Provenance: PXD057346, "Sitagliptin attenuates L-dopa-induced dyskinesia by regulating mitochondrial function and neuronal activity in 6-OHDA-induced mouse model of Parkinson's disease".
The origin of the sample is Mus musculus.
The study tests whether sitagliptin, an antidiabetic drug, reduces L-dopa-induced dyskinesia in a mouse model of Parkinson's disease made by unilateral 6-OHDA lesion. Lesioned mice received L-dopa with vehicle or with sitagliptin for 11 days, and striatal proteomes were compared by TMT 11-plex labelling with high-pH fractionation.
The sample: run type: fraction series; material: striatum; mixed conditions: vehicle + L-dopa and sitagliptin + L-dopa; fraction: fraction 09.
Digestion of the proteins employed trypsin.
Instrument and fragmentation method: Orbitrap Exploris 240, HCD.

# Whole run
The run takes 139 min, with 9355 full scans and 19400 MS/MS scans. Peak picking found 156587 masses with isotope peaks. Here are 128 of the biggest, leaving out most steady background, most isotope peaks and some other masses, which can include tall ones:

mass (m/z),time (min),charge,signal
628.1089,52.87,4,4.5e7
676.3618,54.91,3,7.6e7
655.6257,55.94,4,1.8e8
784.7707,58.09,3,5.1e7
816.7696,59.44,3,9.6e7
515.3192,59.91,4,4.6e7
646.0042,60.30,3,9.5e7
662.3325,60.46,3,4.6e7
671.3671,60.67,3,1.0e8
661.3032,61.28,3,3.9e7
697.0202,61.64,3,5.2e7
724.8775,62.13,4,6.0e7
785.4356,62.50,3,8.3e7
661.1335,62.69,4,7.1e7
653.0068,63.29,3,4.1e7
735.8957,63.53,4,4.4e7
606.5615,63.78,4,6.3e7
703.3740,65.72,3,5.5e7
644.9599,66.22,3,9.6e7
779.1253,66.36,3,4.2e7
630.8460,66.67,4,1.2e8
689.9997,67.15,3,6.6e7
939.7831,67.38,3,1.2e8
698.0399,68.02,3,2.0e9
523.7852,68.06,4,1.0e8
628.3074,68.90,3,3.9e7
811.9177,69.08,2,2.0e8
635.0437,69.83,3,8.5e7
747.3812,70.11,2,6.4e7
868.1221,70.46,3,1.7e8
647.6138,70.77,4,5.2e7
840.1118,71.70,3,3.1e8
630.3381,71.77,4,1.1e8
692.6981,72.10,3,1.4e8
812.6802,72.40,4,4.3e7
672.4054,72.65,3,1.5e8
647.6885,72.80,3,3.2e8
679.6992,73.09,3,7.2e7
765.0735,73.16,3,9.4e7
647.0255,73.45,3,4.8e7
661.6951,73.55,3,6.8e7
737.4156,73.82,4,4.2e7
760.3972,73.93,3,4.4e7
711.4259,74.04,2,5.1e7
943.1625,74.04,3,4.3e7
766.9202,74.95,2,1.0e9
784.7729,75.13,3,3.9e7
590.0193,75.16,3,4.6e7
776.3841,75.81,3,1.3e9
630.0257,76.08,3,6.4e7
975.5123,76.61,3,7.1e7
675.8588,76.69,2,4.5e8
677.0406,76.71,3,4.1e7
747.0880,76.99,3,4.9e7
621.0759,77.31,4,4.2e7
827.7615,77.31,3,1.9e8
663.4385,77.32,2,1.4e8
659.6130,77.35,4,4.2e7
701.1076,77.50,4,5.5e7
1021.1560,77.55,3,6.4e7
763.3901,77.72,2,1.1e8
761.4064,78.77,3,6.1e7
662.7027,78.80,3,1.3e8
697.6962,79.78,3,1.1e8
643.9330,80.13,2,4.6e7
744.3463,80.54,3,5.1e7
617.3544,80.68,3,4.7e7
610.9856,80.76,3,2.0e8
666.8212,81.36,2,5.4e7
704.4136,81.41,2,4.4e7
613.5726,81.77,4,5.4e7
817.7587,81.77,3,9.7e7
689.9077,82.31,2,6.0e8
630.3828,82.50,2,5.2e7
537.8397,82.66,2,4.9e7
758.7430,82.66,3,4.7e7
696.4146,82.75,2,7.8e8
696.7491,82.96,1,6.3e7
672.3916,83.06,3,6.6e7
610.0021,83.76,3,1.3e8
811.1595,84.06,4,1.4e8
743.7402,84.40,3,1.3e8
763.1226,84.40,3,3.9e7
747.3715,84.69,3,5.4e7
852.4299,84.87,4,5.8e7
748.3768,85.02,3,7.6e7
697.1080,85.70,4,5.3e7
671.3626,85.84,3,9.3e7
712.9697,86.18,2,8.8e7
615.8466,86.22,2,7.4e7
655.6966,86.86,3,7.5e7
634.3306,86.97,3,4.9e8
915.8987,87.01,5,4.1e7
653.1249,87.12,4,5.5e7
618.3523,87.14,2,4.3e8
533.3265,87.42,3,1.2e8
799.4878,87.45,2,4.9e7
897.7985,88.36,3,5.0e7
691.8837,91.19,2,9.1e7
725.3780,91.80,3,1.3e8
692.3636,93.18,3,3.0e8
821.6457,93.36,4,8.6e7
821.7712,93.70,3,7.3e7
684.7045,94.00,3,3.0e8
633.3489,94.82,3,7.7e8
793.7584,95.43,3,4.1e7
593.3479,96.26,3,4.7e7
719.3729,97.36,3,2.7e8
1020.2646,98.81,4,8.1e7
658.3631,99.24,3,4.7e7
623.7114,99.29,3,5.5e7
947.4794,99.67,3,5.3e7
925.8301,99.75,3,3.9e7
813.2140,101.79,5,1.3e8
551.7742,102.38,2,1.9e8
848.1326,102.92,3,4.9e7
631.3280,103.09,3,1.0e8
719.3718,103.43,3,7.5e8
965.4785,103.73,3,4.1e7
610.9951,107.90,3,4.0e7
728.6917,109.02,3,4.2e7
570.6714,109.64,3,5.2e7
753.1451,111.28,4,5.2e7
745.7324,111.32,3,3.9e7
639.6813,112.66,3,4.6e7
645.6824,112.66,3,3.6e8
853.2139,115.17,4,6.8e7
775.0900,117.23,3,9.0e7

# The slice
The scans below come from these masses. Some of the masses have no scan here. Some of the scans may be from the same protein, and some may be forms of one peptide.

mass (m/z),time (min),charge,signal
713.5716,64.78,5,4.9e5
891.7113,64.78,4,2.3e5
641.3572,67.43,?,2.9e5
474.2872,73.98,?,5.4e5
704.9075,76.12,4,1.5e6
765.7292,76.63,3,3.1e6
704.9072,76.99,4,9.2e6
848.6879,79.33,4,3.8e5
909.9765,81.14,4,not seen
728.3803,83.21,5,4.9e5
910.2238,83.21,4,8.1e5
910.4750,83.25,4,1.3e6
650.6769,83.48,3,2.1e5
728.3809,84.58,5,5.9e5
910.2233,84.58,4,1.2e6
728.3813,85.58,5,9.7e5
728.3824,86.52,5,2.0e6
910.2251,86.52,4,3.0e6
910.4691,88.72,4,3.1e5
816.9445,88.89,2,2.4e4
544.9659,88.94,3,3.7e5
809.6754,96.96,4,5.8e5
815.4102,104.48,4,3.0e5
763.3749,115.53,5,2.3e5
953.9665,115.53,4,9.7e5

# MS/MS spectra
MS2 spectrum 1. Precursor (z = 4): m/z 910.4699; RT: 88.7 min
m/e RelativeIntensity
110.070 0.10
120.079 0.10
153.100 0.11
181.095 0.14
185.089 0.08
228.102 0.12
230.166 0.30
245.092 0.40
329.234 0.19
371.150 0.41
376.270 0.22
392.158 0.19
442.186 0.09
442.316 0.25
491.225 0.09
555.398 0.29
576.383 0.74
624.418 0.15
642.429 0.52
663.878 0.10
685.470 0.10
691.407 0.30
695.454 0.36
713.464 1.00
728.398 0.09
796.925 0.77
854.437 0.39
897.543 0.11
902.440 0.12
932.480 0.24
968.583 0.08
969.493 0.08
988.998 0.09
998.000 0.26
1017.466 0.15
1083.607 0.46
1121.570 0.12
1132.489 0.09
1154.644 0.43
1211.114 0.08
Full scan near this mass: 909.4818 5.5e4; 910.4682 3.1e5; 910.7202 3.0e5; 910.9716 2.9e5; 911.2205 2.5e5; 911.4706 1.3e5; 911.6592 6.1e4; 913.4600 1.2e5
Peak identities: 376.270 y1, 576.383 y3, 691.407 y4, 969.493 y6, 663.878 y7(2+), 728.398 y8(2+), 796.925 y9(2+), 854.437 y10(2+), 932.480 y12(2+), 998.000 y13(2+), 329.234 b1, 442.316 b2, 555.398 b3, 642.429 b4, 713.464 b5, 897.543 b7, 968.583 b8, 1083.607 b9, 1154.644 b10, 988.998 y13-H2O(2+), 624.418 b4-H2O, 695.454 b5-H2O, 685.470 a5, 185.089 int. PS, 245.092 int. PM(ox), 371.150 int. PSAD, 392.158 int. PM(ox)F, 442.186 int. PSADA, 491.225 int. PM(ox)FV, 110.070 H immonium, 120.079 F immonium, 230.166 intact tag
Call: (tmt)-VIISAPSADAPM(ox)FVMGVN(deam)HEK(tmt)YDN(deam)SLK(tmt), probability 90% or (tmt)-VIISAPSADAPMFVM(ox)GVN(deam)HEK(tmt)YDN(deam)SLK(tmt), probability 5%
Source protein: Glyceraldehyde-3-phosphate dehydrogenase (Gapdh, P16858)

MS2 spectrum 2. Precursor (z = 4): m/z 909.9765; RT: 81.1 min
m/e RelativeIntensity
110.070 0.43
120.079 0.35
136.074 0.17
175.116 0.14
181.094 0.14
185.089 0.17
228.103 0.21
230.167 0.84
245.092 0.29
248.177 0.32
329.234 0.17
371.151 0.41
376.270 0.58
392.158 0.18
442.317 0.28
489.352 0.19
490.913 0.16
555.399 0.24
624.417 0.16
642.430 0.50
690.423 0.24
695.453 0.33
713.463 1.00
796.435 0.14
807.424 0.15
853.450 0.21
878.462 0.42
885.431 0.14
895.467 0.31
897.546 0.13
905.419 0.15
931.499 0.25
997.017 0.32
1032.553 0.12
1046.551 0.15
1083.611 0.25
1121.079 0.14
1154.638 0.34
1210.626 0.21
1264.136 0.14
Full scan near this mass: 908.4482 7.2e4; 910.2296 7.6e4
Relative to scan 1, the neutral mass is about 1.97 Da lighter. Recurring here: scan 1's b2, b3, b4, b5, b7, b9, b10 and y1. Shifted by that mass, divided by the ion's charge: scan 1's y10(2+) to 853.450, y12(2+) to 931.499, y13(2+) to 997.017.
Peak identities: 376.270 y1, 489.352 y2, 690.423 y4, 796.435 y9(2+), 853.450 y10(2+), 931.499 y12(2+), 997.017 y13(2+), 1046.551 y14(2+), 329.234 b1, 442.317 b2, 555.399 b3, 642.430 b4, 713.463 b5, 897.546 b7, 1083.611 b9, 1154.638 b10, 624.417 b4-H2O, 695.453 b5-H2O, 185.089 int. PS, 245.092 int. PM(ox), 371.151 int. PSAD, 392.158 int. PM(ox)F, 110.070 H immonium, 120.079 F immonium, 136.074 Y immonium, 230.167 intact tag
Call: (tmt)-VIISAPSADAPM(ox)FVMGVNHEK(tmt)YDNSLK(tmt), probability 98%
Source protein: Glyceraldehyde-3-phosphate dehydrogenase (Gapdh, P16858)

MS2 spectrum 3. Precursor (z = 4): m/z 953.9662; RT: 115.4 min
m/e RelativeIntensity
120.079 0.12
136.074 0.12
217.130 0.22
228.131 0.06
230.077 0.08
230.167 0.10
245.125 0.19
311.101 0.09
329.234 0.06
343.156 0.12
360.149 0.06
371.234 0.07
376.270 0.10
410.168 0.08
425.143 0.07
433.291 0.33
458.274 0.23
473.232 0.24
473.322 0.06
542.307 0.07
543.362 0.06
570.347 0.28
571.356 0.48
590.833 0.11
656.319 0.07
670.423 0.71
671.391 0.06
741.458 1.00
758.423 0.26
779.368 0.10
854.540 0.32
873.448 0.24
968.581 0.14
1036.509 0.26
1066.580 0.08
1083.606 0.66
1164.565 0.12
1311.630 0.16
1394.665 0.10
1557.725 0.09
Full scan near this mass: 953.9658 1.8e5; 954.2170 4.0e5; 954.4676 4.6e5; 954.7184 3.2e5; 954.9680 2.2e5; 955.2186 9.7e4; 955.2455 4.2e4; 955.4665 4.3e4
Peak identities: 376.270 y1, 433.291 y2, 570.347 y3, 671.391 y4, 758.423 y5, 873.448 y6, 1036.509 y7, 1164.565 y8, 1311.630 y9, 656.319 y9(2+), 329.234 b1, 458.274 b2, 571.356 b3, 670.423 b4, 741.458 b5, 854.540 b6, 968.581 b7, 1083.606 b8, 1394.665 y10-CH4SO, 1557.725 y11-CH4SO, 1066.580 b8-NH3, 543.362 a3, 217.130 int. PF-CO, 228.131 int. IN, 245.125 int. PF, 311.101 int. YM(ox), 343.156 int. IND, 360.149 int. DPF, 410.168 int. YM(ox)V, 425.143 int. NYM(ox), 473.232 int. DPFI, 120.079 F immonium, 136.074 Y immonium, 230.167 intact tag
Call: (tmt)-VEIVAINDPFIDLNYM(ox)VYM(ox)FQYDSTHGK(tmt), probability 98%
Source protein: Glyceraldehyde-3-phosphate dehydrogenase (Gapdh, P16858)

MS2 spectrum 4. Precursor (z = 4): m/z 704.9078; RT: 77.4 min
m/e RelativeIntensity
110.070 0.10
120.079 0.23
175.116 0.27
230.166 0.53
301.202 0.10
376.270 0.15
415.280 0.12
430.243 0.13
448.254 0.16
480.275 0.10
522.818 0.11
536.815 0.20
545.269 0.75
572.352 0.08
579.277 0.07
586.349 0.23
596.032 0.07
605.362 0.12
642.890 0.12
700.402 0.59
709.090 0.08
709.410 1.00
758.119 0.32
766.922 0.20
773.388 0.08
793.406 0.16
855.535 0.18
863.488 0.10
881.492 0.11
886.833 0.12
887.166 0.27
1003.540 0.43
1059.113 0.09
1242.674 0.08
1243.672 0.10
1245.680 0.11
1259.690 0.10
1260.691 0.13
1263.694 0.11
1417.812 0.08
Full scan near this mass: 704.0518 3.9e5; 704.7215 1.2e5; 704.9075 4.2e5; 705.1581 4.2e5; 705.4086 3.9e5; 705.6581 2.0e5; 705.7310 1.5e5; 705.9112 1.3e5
Peak identities: 175.116 y1, 579.277 y4, 793.406 y6, 1003.540 y8, 1417.812 y10, 709.410 y10(2+), 766.922 y11(2+), 758.119 y16(3+), 301.202 b1, 430.243 b2, 545.269 b3, 480.275 b5(2+), 536.815 b6(2+), 586.349 b7(2+), 642.890 b8(2+), 700.402 b9(2+), 605.362 b11(3+), 709.090 b14(3+), 415.280 int. GK(tmt), 120.079 F immonium, 230.166 intact tag
Call: (tmt)-AEN(deam)GK(tmt)LVIN(deam)GK(tmt)PITIFQER, probability 99%
Source protein: Glyceraldehyde-3-phosphate dehydrogenase (Gapdh, P16858)

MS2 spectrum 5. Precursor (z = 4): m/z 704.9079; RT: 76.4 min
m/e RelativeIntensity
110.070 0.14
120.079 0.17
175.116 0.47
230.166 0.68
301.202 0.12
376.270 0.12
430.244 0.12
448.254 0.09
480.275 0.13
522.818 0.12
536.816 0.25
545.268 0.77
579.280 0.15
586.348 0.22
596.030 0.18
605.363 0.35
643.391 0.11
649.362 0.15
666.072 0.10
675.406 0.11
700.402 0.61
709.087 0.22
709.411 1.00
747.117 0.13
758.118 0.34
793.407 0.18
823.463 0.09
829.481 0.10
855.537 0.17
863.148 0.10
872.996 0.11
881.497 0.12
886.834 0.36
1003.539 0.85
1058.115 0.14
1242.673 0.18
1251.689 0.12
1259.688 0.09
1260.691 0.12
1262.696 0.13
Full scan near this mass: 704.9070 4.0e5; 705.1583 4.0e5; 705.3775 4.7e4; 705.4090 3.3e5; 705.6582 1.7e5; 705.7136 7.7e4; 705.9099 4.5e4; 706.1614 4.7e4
Same precursor as scan 4. Recurring here: scan 4's b11(3+), b14(3+), y1, y4, y6, y8, y10(2+) and y16(3+).
Peak identities: 175.116 y1, 579.280 y4, 793.407 y6, 1003.539 y8, 709.411 y10(2+), 823.463 y12(2+), 872.996 y13(2+), 758.118 y16(3+), 301.202 b1, 430.244 b2, 545.268 b3, 480.275 b5(2+), 536.816 b6(2+), 586.348 b7(2+), 700.402 b9(2+), 605.363 b11(3+), 675.406 b13(3+), 709.087 b14(3+), 881.497 b18(3+), 643.391 int. N(deam)GK(tmt)L, 120.079 F immonium, 230.166 intact tag
Call: (tmt)-AEN(deam)GK(tmt)LVIN(deam)GK(tmt)PITIFQER, probability 99%
Source protein: Glyceraldehyde-3-phosphate dehydrogenase (Gapdh, P16858)

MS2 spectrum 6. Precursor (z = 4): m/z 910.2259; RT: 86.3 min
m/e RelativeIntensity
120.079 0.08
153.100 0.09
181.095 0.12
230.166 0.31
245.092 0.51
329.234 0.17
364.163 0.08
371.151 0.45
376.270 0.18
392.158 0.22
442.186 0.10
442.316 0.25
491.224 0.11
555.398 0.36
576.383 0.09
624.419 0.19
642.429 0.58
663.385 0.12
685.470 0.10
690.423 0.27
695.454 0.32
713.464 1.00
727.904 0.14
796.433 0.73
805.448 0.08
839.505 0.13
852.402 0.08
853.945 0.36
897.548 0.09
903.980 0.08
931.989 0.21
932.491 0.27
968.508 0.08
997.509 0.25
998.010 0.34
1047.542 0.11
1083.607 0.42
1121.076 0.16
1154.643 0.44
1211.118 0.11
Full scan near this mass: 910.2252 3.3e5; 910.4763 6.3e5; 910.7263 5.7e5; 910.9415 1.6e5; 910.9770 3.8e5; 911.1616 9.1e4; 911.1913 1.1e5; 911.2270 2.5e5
Compared with scan 1, this peptide measures about 0.98 Da lighter. The peaks in common include that scan's b3, b4, b5, b7, b9, b10, y1 and y3. Shifted by that mass, divided by the ion's charge: scan 1's y4 to 690.423, y6 to 968.508, y7(2+) to 663.385, y8(2+) to 727.904, y9(2+) to 796.433.
Peak identities: 376.270 y1, 576.383 y3, 690.423 y4, 805.448 y5, 968.508 y6, 663.385 y7(2+), 727.904 y8(2+), 796.433 y9(2+), 853.945 y10(2+), 931.989 y12(2+), 997.509 y13(2+), 329.234 b1, 442.316 b2, 555.398 b3, 642.429 b4, 713.464 b5, 897.548 b7, 1083.607 b9, 1154.643 b10, 624.419 b4-H2O, 695.454 b5-H2O, 685.470 a5, 245.092 int. PM(ox), 371.151 int. PSAD, 392.158 int. PM(ox)F, 442.186 int. PSADA, 491.224 int. PM(ox)FV, 120.079 F immonium, 230.166 intact tag, 932.491 y12(2+)+i, 998.010 y13(2+)+i
Call: (tmt)-VIISAPSADAPM(ox)FVMGVN(deam)HEK(tmt)YDNSLK(tmt), probability 90% or (tmt)-VIISAPSADAPMFVM(ox)GVN(deam)HEK(tmt)YDNSLK(tmt), probability 5%
Source protein: Glyceraldehyde-3-phosphate dehydrogenase (Gapdh, P16858)

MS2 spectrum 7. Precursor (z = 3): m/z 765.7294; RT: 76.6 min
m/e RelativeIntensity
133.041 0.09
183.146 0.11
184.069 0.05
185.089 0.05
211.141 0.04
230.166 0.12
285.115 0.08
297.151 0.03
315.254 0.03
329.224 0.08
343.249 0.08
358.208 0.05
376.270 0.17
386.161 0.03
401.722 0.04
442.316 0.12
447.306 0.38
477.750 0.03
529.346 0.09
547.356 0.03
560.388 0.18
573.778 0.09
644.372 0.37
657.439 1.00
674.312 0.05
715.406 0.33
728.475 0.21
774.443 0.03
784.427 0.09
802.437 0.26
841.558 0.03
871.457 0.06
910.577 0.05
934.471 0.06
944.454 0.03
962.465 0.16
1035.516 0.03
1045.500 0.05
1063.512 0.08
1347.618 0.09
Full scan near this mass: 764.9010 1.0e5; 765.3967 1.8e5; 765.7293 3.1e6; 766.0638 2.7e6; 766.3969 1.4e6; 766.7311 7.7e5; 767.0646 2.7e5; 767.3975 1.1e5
Peak identities: 376.270 y1, 447.306 y2, 560.388 y3, 657.439 y4, 329.224 y4(2+), 343.249 b1, 442.316 b2, 529.346 b3, 644.372 b4, 715.406 b5, 802.437 b6, 962.465 b7, 1063.512 b8, 784.427 b6-H2O, 944.454 b7-H2O, 1045.500 b8-H2O, 315.254 a1, 774.443 a6, 934.471 a7, 1035.516 a8, 183.146 int. PL-CO, 185.089 int. SP, 211.141 int. PL, 133.041 C(cam) immonium, 230.166 intact tag
Call: (tmt)-IVSN(deam)ASC(cam)TTNC(cam)LSPLAK(tmt), probability 99%
Source protein: a variant or close relative of Glyceraldehyde-3-phosphate dehydrogenase (Gapdh, P16858)

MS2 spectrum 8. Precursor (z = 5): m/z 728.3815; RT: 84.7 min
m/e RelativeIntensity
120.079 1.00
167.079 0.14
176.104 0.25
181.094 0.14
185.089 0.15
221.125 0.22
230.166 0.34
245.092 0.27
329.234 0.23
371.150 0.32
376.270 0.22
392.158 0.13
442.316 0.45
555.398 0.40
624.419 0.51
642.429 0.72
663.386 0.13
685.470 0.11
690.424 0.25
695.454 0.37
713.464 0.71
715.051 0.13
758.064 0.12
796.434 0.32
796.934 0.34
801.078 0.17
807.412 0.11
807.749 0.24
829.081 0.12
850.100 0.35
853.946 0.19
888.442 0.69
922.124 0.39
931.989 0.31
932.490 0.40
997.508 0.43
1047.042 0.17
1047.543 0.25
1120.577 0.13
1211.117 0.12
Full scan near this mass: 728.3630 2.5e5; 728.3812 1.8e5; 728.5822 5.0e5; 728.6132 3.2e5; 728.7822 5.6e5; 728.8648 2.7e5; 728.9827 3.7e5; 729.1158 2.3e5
The same neutral mass as scan 6, in a different charge state, but 2 min earlier. The peaks in common include scan 6's b5, y1, y4, y7(2+), y9(2+), y10(2+), y12(2+) and y13(2+).
Peak identities: 376.270 y1, 690.424 y4, 663.386 y7(2+), 796.434 y9(2+), 853.946 y10(2+), 931.989 y12(2+), 997.508 y13(2+), 1047.042 y14(2+), 1120.577 y15(2+), 329.234 b1, 442.316 b2, 555.398 b3, 642.429 b4, 713.464 b5, 624.419 b4-H2O, 695.454 b5-H2O, 685.470 a5, 167.079 int. PS-H2O, 185.089 int. PS, 245.092 int. PM(ox), 371.150 int. PSAD, 392.158 int. PM(ox)F, 120.079 F immonium, 230.166 intact tag, 796.934 y9(2+)+i, 932.490 y12(2+)+i, 1047.543 y14(2+)+i
Call: (tmt)-VIISAPSADAPM(ox)FVMGVN(deam)HEK(tmt)YDNSLK(tmt), probability 90%
Source protein: Glyceraldehyde-3-phosphate dehydrogenase (Gapdh, P16858)

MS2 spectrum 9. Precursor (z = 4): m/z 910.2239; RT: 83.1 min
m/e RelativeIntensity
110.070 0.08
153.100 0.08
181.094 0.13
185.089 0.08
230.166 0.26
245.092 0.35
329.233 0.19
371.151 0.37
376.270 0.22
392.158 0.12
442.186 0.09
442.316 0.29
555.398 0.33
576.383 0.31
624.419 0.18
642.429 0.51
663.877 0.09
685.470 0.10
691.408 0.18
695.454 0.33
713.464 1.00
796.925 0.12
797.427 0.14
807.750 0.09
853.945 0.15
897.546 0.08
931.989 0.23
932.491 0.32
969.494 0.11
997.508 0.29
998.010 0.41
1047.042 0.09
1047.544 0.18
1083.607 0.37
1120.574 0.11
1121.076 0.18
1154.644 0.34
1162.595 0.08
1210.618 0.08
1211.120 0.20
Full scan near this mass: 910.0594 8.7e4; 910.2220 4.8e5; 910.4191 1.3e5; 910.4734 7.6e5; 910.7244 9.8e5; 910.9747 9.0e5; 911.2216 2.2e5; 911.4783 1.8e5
The same neutral mass as scan 8, in a different charge state, but 2 min earlier. A modification may sit on another residue here, which would move the fragments between the two sites. Shared peaks include scan 8's b4, b5, y1, y10(2+), y12(2+), y13(2+), y14(2+) and y15(2+).
Peak identities: 376.270 y1, 576.383 y3, 691.408 y4, 969.494 y6, 663.877 y7(2+), 796.925 y9(2+), 853.945 y10(2+), 931.989 y12(2+), 997.508 y13(2+), 1047.042 y14(2+), 1120.574 y15(2+), 329.233 b1, 442.316 b2, 555.398 b3, 642.429 b4, 713.464 b5, 897.546 b7, 1083.607 b9, 1154.644 b10, 624.419 b4-H2O, 695.454 b5-H2O, 685.470 a5, 185.089 int. PS, 245.092 int. PM(ox), 371.151 int. PSAD, 392.158 int. PM(ox)F, 442.186 int. PSADA, 110.070 H immonium, 230.166 intact tag, 797.427 y9(2+)+i, 932.491 y12(2+)+i, 998.010 y13(2+)+i, 1047.544 y14(2+)+i, 1121.076 y15(2+)+i
Call: (tmt)-VIISAPSADAPM(ox)FVMGVNHEK(tmt)YDN(deam)SLK(tmt), probability 95%
Source protein: Glyceraldehyde-3-phosphate dehydrogenase (Gapdh, P16858)

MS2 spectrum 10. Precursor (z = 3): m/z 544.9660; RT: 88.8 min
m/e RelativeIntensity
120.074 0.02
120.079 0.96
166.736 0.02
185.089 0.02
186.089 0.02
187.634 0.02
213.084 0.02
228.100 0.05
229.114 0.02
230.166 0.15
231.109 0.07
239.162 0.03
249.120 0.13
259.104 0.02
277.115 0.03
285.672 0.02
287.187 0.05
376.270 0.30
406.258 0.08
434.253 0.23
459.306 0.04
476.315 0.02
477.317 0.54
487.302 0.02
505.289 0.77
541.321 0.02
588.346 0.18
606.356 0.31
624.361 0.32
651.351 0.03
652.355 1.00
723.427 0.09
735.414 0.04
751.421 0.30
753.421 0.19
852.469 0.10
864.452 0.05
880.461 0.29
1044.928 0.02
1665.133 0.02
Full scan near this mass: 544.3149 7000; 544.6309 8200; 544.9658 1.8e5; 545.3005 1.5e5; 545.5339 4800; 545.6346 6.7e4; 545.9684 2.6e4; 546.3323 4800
Peak identities: 376.270 y1, 477.317 y2, 239.162 y2(2+), 606.356 y3, 753.421 y4, 287.187 b1, 434.253 b2, 505.289 b3, 652.355 b4, 751.421 b5, 880.461 b6, 459.306 y2-H2O, 588.346 y3-H2O, 735.414 y4-H2O, 864.452 y5-H2O, 406.258 a2, 624.361 a4, 723.427 a5, 852.469 a6, 229.114 int. VE, 249.120 int. EF-CO, 259.104 int. EF-H2O, 277.115 int. EF, 120.079 F immonium, 230.166 intact tag
Call: (tmt)-GFAFVEFETK(tmt), probability 99%
Source protein: La-related protein 7 (Larp7, Q05CL8)

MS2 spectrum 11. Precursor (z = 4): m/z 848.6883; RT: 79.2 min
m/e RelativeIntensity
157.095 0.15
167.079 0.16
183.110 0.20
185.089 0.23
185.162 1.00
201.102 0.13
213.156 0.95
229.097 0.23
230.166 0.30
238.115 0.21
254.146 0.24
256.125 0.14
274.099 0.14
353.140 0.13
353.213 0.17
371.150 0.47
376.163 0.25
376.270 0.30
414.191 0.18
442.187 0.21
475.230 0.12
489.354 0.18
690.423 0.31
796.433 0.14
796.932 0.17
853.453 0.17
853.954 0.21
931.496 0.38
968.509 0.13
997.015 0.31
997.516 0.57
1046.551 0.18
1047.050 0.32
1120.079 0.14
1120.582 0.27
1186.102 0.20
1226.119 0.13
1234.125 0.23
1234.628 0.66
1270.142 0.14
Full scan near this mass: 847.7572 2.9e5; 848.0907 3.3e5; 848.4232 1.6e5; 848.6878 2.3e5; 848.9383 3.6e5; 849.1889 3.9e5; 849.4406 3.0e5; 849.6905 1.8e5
Relative to scan 2, the neutral mass is about 245.15 Da lighter. Recurring here: that scan's y1, y2, y4, y9(2+), y10(2+), y12(2+), y13(2+) and y14(2+).
Peak identities: 376.270 y1, 489.354 y2, 690.423 y4, 968.509 y6, 796.433 y9(2+), 853.453 y10(2+), 931.496 y12(2+), 997.015 y13(2+), 1046.551 y14(2+), 1120.079 y15(2+), 1234.125 y17(2+), 213.156 b2, 185.162 a2, 157.095 int. GV, 167.079 int. PS-H2O, 185.089 int. PS, 201.102 int. PM-CO, 229.097 int. PM, 238.115 int. SAP-H2O, 256.125 int. SAP, 274.099 int. SAD, 371.150 int. PSAD, 376.163 int. PMF, 442.187 int. PSADA, 475.230 int. PMFV, 230.166 intact tag, 796.932 y9(2+)+i, 853.954 y10(2+)+i, 997.516 y13(2+)+i, 1047.050 y14(2+)+i, 1120.582 y15(2+)+i, 1234.628 y17(2+)+i
Call: VIISAPSADAPMFVMGVNHEK(tmt)YDNSLK(tmt), probability 90%
Source protein: Glyceraldehyde-3-phosphate dehydrogenase (Gapdh, P16858)

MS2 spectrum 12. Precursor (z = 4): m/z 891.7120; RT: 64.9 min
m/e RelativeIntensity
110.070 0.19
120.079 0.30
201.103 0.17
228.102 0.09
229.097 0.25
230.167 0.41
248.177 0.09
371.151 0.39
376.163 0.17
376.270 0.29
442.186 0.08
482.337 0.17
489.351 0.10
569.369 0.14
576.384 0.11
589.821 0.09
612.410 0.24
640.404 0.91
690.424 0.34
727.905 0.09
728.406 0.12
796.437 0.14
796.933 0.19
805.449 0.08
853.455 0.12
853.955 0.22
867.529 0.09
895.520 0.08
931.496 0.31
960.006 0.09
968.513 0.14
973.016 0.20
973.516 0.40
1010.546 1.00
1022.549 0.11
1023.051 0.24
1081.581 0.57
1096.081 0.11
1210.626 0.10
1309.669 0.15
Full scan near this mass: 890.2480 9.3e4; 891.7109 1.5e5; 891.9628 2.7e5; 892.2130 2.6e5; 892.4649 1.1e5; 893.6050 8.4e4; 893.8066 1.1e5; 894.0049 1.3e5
Against scan 2, this peptide measures about 73.06 Da lighter. The peaks in common include scan 2's y1, y2, y4, y9(2+), y10(2+) and y12(2+). Shifted by that mass: that scan's b3 to 482.337 (b4 here), b4 to 569.369 (b5 here), b5 to 640.404 (b6 here), b9 to 1010.546 (b10 here), b10 to 1081.581 (b11 here).
Peak identities: 376.270 y1, 489.351 y2, 576.384 y3, 690.424 y4, 805.449 y5, 968.513 y6, 727.905 y8(2+), 796.437 y9(2+), 853.455 y10(2+), 931.496 y12(2+), 482.337 b4, 569.369 b5, 640.404 b6, 895.520 b9, 1010.546 b10, 1081.581 b11, 589.821 b12(2+), 1309.669 b13, 120.079 b2-NH3(2+), 612.410 a6, 867.529 a9, 201.103 int. PM-CO, 229.097 int. PM, 371.151 int. PSAD, 376.163 int. PMF, 442.186 int. PSADA, 110.070 H immonium, 230.167 intact tag, 728.406 y8(2+)+i, 796.933 y9(2+)+i, 853.955 y10(2+)+i
Call: RVIISAPSADAPMFVM(ox)GVNHEK(tmt)YDNSLK(tmt), probability 85% or RVIISAPSADAPM(ox)FVMGVNHEK(tmt)YDNSLK(tmt), probability 10%
Source protein: Glyceraldehyde-3-phosphate dehydrogenase (Gapdh, P16858)

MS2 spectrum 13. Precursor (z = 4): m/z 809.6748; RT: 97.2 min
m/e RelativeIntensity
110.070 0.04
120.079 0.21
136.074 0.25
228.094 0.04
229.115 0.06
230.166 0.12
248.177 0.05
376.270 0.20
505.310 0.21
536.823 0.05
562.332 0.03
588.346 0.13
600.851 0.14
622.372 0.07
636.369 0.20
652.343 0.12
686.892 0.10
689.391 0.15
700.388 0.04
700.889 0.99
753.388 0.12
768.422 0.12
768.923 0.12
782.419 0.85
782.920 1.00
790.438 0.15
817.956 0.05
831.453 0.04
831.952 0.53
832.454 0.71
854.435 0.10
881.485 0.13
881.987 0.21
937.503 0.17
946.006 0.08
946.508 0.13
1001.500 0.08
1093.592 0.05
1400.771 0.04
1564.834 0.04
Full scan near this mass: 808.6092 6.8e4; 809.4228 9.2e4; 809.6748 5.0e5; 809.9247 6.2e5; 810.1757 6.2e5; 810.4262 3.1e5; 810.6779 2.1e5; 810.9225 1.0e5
Peak identities: 376.270 y1, 505.310 y2, 652.343 y3, 753.388 y4, 854.435 y5, 1001.500 y6, 536.823 b5(2+), 600.851 b7(2+), 636.369 b8(2+), 1400.771 b9, 700.889 b9(2+), 782.419 b10(2+), 831.952 b11(2+), 881.485 b12(2+), 946.006 b13(2+), 588.346 y3-CH4SO, 689.391 y4-CH4SO, 790.438 y5-CH4SO, 937.503 y6-CH4SO, 1093.592 y8-CH4SO, 229.115 int. VE, 120.079 F immonium, 136.074 Y immonium, 230.166 intact tag, 782.920 b10(2+)+i, 832.454 b11(2+)+i, 881.987 b12(2+)+i, 946.508 b13(2+)+i
Call: (tmt)-IK(tmt)WGEAGAEYVVESTGVFTTM(ox)EK(tmt), probability 99%
Source protein: Glyceraldehyde-3-phosphate dehydrogenase (Gapdh, P16858)

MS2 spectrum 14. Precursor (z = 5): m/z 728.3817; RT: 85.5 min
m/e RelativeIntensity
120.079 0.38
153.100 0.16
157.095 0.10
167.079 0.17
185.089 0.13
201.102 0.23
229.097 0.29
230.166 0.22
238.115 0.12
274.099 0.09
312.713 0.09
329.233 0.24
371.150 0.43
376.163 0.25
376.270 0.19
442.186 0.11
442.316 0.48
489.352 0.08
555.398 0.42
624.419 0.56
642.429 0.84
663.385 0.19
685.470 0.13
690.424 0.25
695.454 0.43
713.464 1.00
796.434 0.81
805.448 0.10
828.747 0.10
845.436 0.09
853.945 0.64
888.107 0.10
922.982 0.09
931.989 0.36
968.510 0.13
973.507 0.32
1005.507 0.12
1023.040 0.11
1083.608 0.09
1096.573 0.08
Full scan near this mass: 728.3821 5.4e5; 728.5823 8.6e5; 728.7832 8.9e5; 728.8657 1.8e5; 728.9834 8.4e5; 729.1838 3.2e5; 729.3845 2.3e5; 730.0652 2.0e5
The same precursor as scan 8. A modification may sit on another residue here, which would move the fragments between the two sites. The peaks in common include that scan's b4, b5, y1, y4, y7(2+), y9(2+), y10(2+) and y12(2+).
Peak identities: 376.270 y1, 489.352 y2, 690.424 y4, 805.448 y5, 968.510 y6, 663.385 y7(2+), 796.434 y9(2+), 853.945 y10(2+), 931.989 y12(2+), 1005.507 y13(2+), 828.747 y17(3+), 329.233 b1, 442.316 b2, 555.398 b3, 642.429 b4, 713.464 b5, 1083.608 b9, 845.436 y10-NH3(2+), 922.982 y12-H2O(2+), 973.507 y13-CH4SO(2+), 624.419 b4-H2O, 695.454 b5-H2O, 685.470 a5, 157.095 int. GV, 167.079 int. PS-H2O, 185.089 int. PS, 201.102 int. PM-CO, 229.097 int. PM, 274.099 int. SAD, 371.150 int. PSAD, 376.163 int. PMF, 442.186 int. PSADA, 120.079 F immonium, 230.166 intact tag
Call: (tmt)-VIISAPSADAPMFVM(ox)GVN(deam)HEK(tmt)YDNSLK(tmt), probability 85% or (tmt)-VIISAPSADAPM(ox)FVMGVN(deam)HEK(tmt)YDNSLK(tmt), probability 10%
Source protein: Glyceraldehyde-3-phosphate dehydrogenase (Gapdh, P16858)

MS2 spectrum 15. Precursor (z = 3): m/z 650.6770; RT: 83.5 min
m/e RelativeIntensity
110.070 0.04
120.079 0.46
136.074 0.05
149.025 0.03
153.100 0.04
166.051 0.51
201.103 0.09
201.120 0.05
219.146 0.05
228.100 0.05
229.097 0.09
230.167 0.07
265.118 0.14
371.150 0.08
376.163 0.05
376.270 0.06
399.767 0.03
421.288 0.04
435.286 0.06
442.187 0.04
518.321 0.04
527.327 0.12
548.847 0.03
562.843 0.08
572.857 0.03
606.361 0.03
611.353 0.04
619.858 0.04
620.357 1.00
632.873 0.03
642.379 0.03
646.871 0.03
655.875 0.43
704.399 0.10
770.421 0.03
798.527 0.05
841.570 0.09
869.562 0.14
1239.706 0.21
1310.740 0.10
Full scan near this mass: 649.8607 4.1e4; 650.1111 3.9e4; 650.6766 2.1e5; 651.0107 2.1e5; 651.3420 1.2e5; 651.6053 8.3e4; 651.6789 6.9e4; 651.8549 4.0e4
Peak identities: 166.051 y1, 265.118 y2, 798.527 b5, 399.767 b5(2+), 869.562 b6, 435.286 b6(2+), 527.327 b8(2+), 562.843 b9(2+), 1239.706 b10, 620.357 b10(2+), 1310.740 b11, 655.875 b11(2+), 704.399 b12(2+), 201.120 y2-CH4SO, 518.321 b8-H2O(2+), 611.353 b10-H2O(2+), 646.871 b11-H2O(2+), 841.570 a6, 201.103 int. PM-CO, 229.097 int. PM, 371.150 int. PSAD, 376.163 int. PMF, 442.187 int. PSADA, 120.079 F immonium, 230.167 intact tag
Call: (tmt)-RVIISAPSADAPMFVM(ox), probability 99%
Source protein: Glyceraldehyde-3-phosphate dehydrogenase (Gapdh, P16858)

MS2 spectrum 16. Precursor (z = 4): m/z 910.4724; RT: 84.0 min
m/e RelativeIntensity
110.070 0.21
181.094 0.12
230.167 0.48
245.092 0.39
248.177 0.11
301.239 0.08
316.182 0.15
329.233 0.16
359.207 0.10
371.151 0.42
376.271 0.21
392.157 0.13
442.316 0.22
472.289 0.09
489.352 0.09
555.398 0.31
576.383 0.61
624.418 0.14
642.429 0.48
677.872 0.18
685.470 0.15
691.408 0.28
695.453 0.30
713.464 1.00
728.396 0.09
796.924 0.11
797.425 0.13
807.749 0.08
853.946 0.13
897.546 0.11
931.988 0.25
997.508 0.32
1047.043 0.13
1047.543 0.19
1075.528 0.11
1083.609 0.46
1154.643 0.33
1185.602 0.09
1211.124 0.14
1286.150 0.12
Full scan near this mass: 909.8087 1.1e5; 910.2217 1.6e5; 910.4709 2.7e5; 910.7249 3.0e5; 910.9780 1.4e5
Peak identities: 376.271 y1, 489.352 y2, 576.383 y3, 691.408 y4, 728.396 y8(2+), 796.924 y9(2+), 853.946 y10(2+), 931.988 y12(2+), 329.233 b1, 442.316 b2, 555.398 b3, 642.429 b4, 713.464 b5, 897.546 b7, 1083.609 b9, 1154.643 b10, 624.418 b4-H2O, 695.453 b5-H2O, 301.239 a1, 685.470 a5, 371.151 int. PSAD, 110.070 H immonium, 230.167 intact tag, 797.425 y9(2+)+i
Call: (tmt)-VIISAPSADAPMFVM(ox)GVNHEK(tmt)YDN(deam)SLK(tmt) picked at isotope +1, probability 85% or another sequence or form, probability 15%
Source protein: Glyceraldehyde-3-phosphate dehydrogenase (Gapdh, P16858)

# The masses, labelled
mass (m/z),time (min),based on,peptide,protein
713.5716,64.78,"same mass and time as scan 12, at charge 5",RVIISAPSADAPMFVM(ox)GVNHEK(tmt)YDNSLK(tmt) (site uncertain),Gapdh
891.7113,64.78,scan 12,RVIISAPSADAPMFVM(ox)GVNHEK(tmt)YDNSLK(tmt) (site uncertain),Gapdh
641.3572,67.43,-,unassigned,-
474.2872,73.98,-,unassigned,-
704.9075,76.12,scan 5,(tmt)-AEN(deam)GK(tmt)LVIN(deam)GK(tmt)PITIFQER,Gapdh
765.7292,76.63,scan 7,(tmt)-IVSN(deam)ASC(cam)TTNC(cam)LSPLAK(tmt),a variant or close relative of Gapdh
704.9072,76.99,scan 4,(tmt)-AEN(deam)GK(tmt)LVIN(deam)GK(tmt)PITIFQER,Gapdh
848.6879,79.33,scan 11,VIISAPSADAPMFVMGVNHEK(tmt)YDNSLK(tmt),Gapdh
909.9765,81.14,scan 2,(tmt)-VIISAPSADAPM(ox)FVMGVNHEK(tmt)YDNSLK(tmt),Gapdh
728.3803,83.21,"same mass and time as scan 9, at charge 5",(tmt)-VIISAPSADAPM(ox)FVMGVNHEK(tmt)YDN(deam)SLK(tmt),Gapdh
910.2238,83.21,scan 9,(tmt)-VIISAPSADAPM(ox)FVMGVNHEK(tmt)YDN(deam)SLK(tmt),Gapdh
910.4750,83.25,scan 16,(tmt)-VIISAPSADAPMFVM(ox)GVNHEK(tmt)YDN(deam)SLK(tmt) picked at isotope +1,Gapdh
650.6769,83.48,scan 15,(tmt)-RVIISAPSADAPMFVM(ox),Gapdh
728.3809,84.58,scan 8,(tmt)-VIISAPSADAPM(ox)FVMGVN(deam)HEK(tmt)YDNSLK(tmt),Gapdh
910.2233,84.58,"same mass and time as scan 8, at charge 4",(tmt)-VIISAPSADAPM(ox)FVMGVN(deam)HEK(tmt)YDNSLK(tmt),Gapdh
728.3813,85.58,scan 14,(tmt)-VIISAPSADAPMFVM(ox)GVN(deam)HEK(tmt)YDNSLK(tmt) (site uncertain),Gapdh
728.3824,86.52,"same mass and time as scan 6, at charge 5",(tmt)-VIISAPSADAPM(ox)FVMGVN(deam)HEK(tmt)YDNSLK(tmt) (site uncertain),Gapdh
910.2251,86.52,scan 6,(tmt)-VIISAPSADAPM(ox)FVMGVN(deam)HEK(tmt)YDNSLK(tmt) (site uncertain),Gapdh
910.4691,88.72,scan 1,(tmt)-VIISAPSADAPM(ox)FVMGVN(deam)HEK(tmt)YDN(deam)SLK(tmt) (site uncertain),Gapdh
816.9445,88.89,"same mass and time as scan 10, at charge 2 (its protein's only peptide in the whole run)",(tmt)-GFAFVEFETK(tmt),Larp7 (rests on one peptide)
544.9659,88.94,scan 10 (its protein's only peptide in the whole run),(tmt)-GFAFVEFETK(tmt),Larp7 (rests on one peptide)
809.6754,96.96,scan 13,(tmt)-IK(tmt)WGEAGAEYVVESTGVFTTM(ox)EK(tmt),Gapdh
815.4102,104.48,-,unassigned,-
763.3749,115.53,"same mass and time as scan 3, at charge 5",(tmt)-VEIVAINDPFIDLNYM(ox)VYM(ox)FQYDSTHGK(tmt),Gapdh
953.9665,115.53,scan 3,(tmt)-VEIVAINDPFIDLNYM(ox)VYM(ox)FQYDSTHGK(tmt),Gapdh

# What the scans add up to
- Scans 1, 2, 3, 4, 5, 6, 7, 8, 9, 11, 12, 13, 14, 15 and 16: 7 peptides of Glyceraldehyde-3-phosphate dehydrogenase (Gapdh, P16858) or of its close relatives.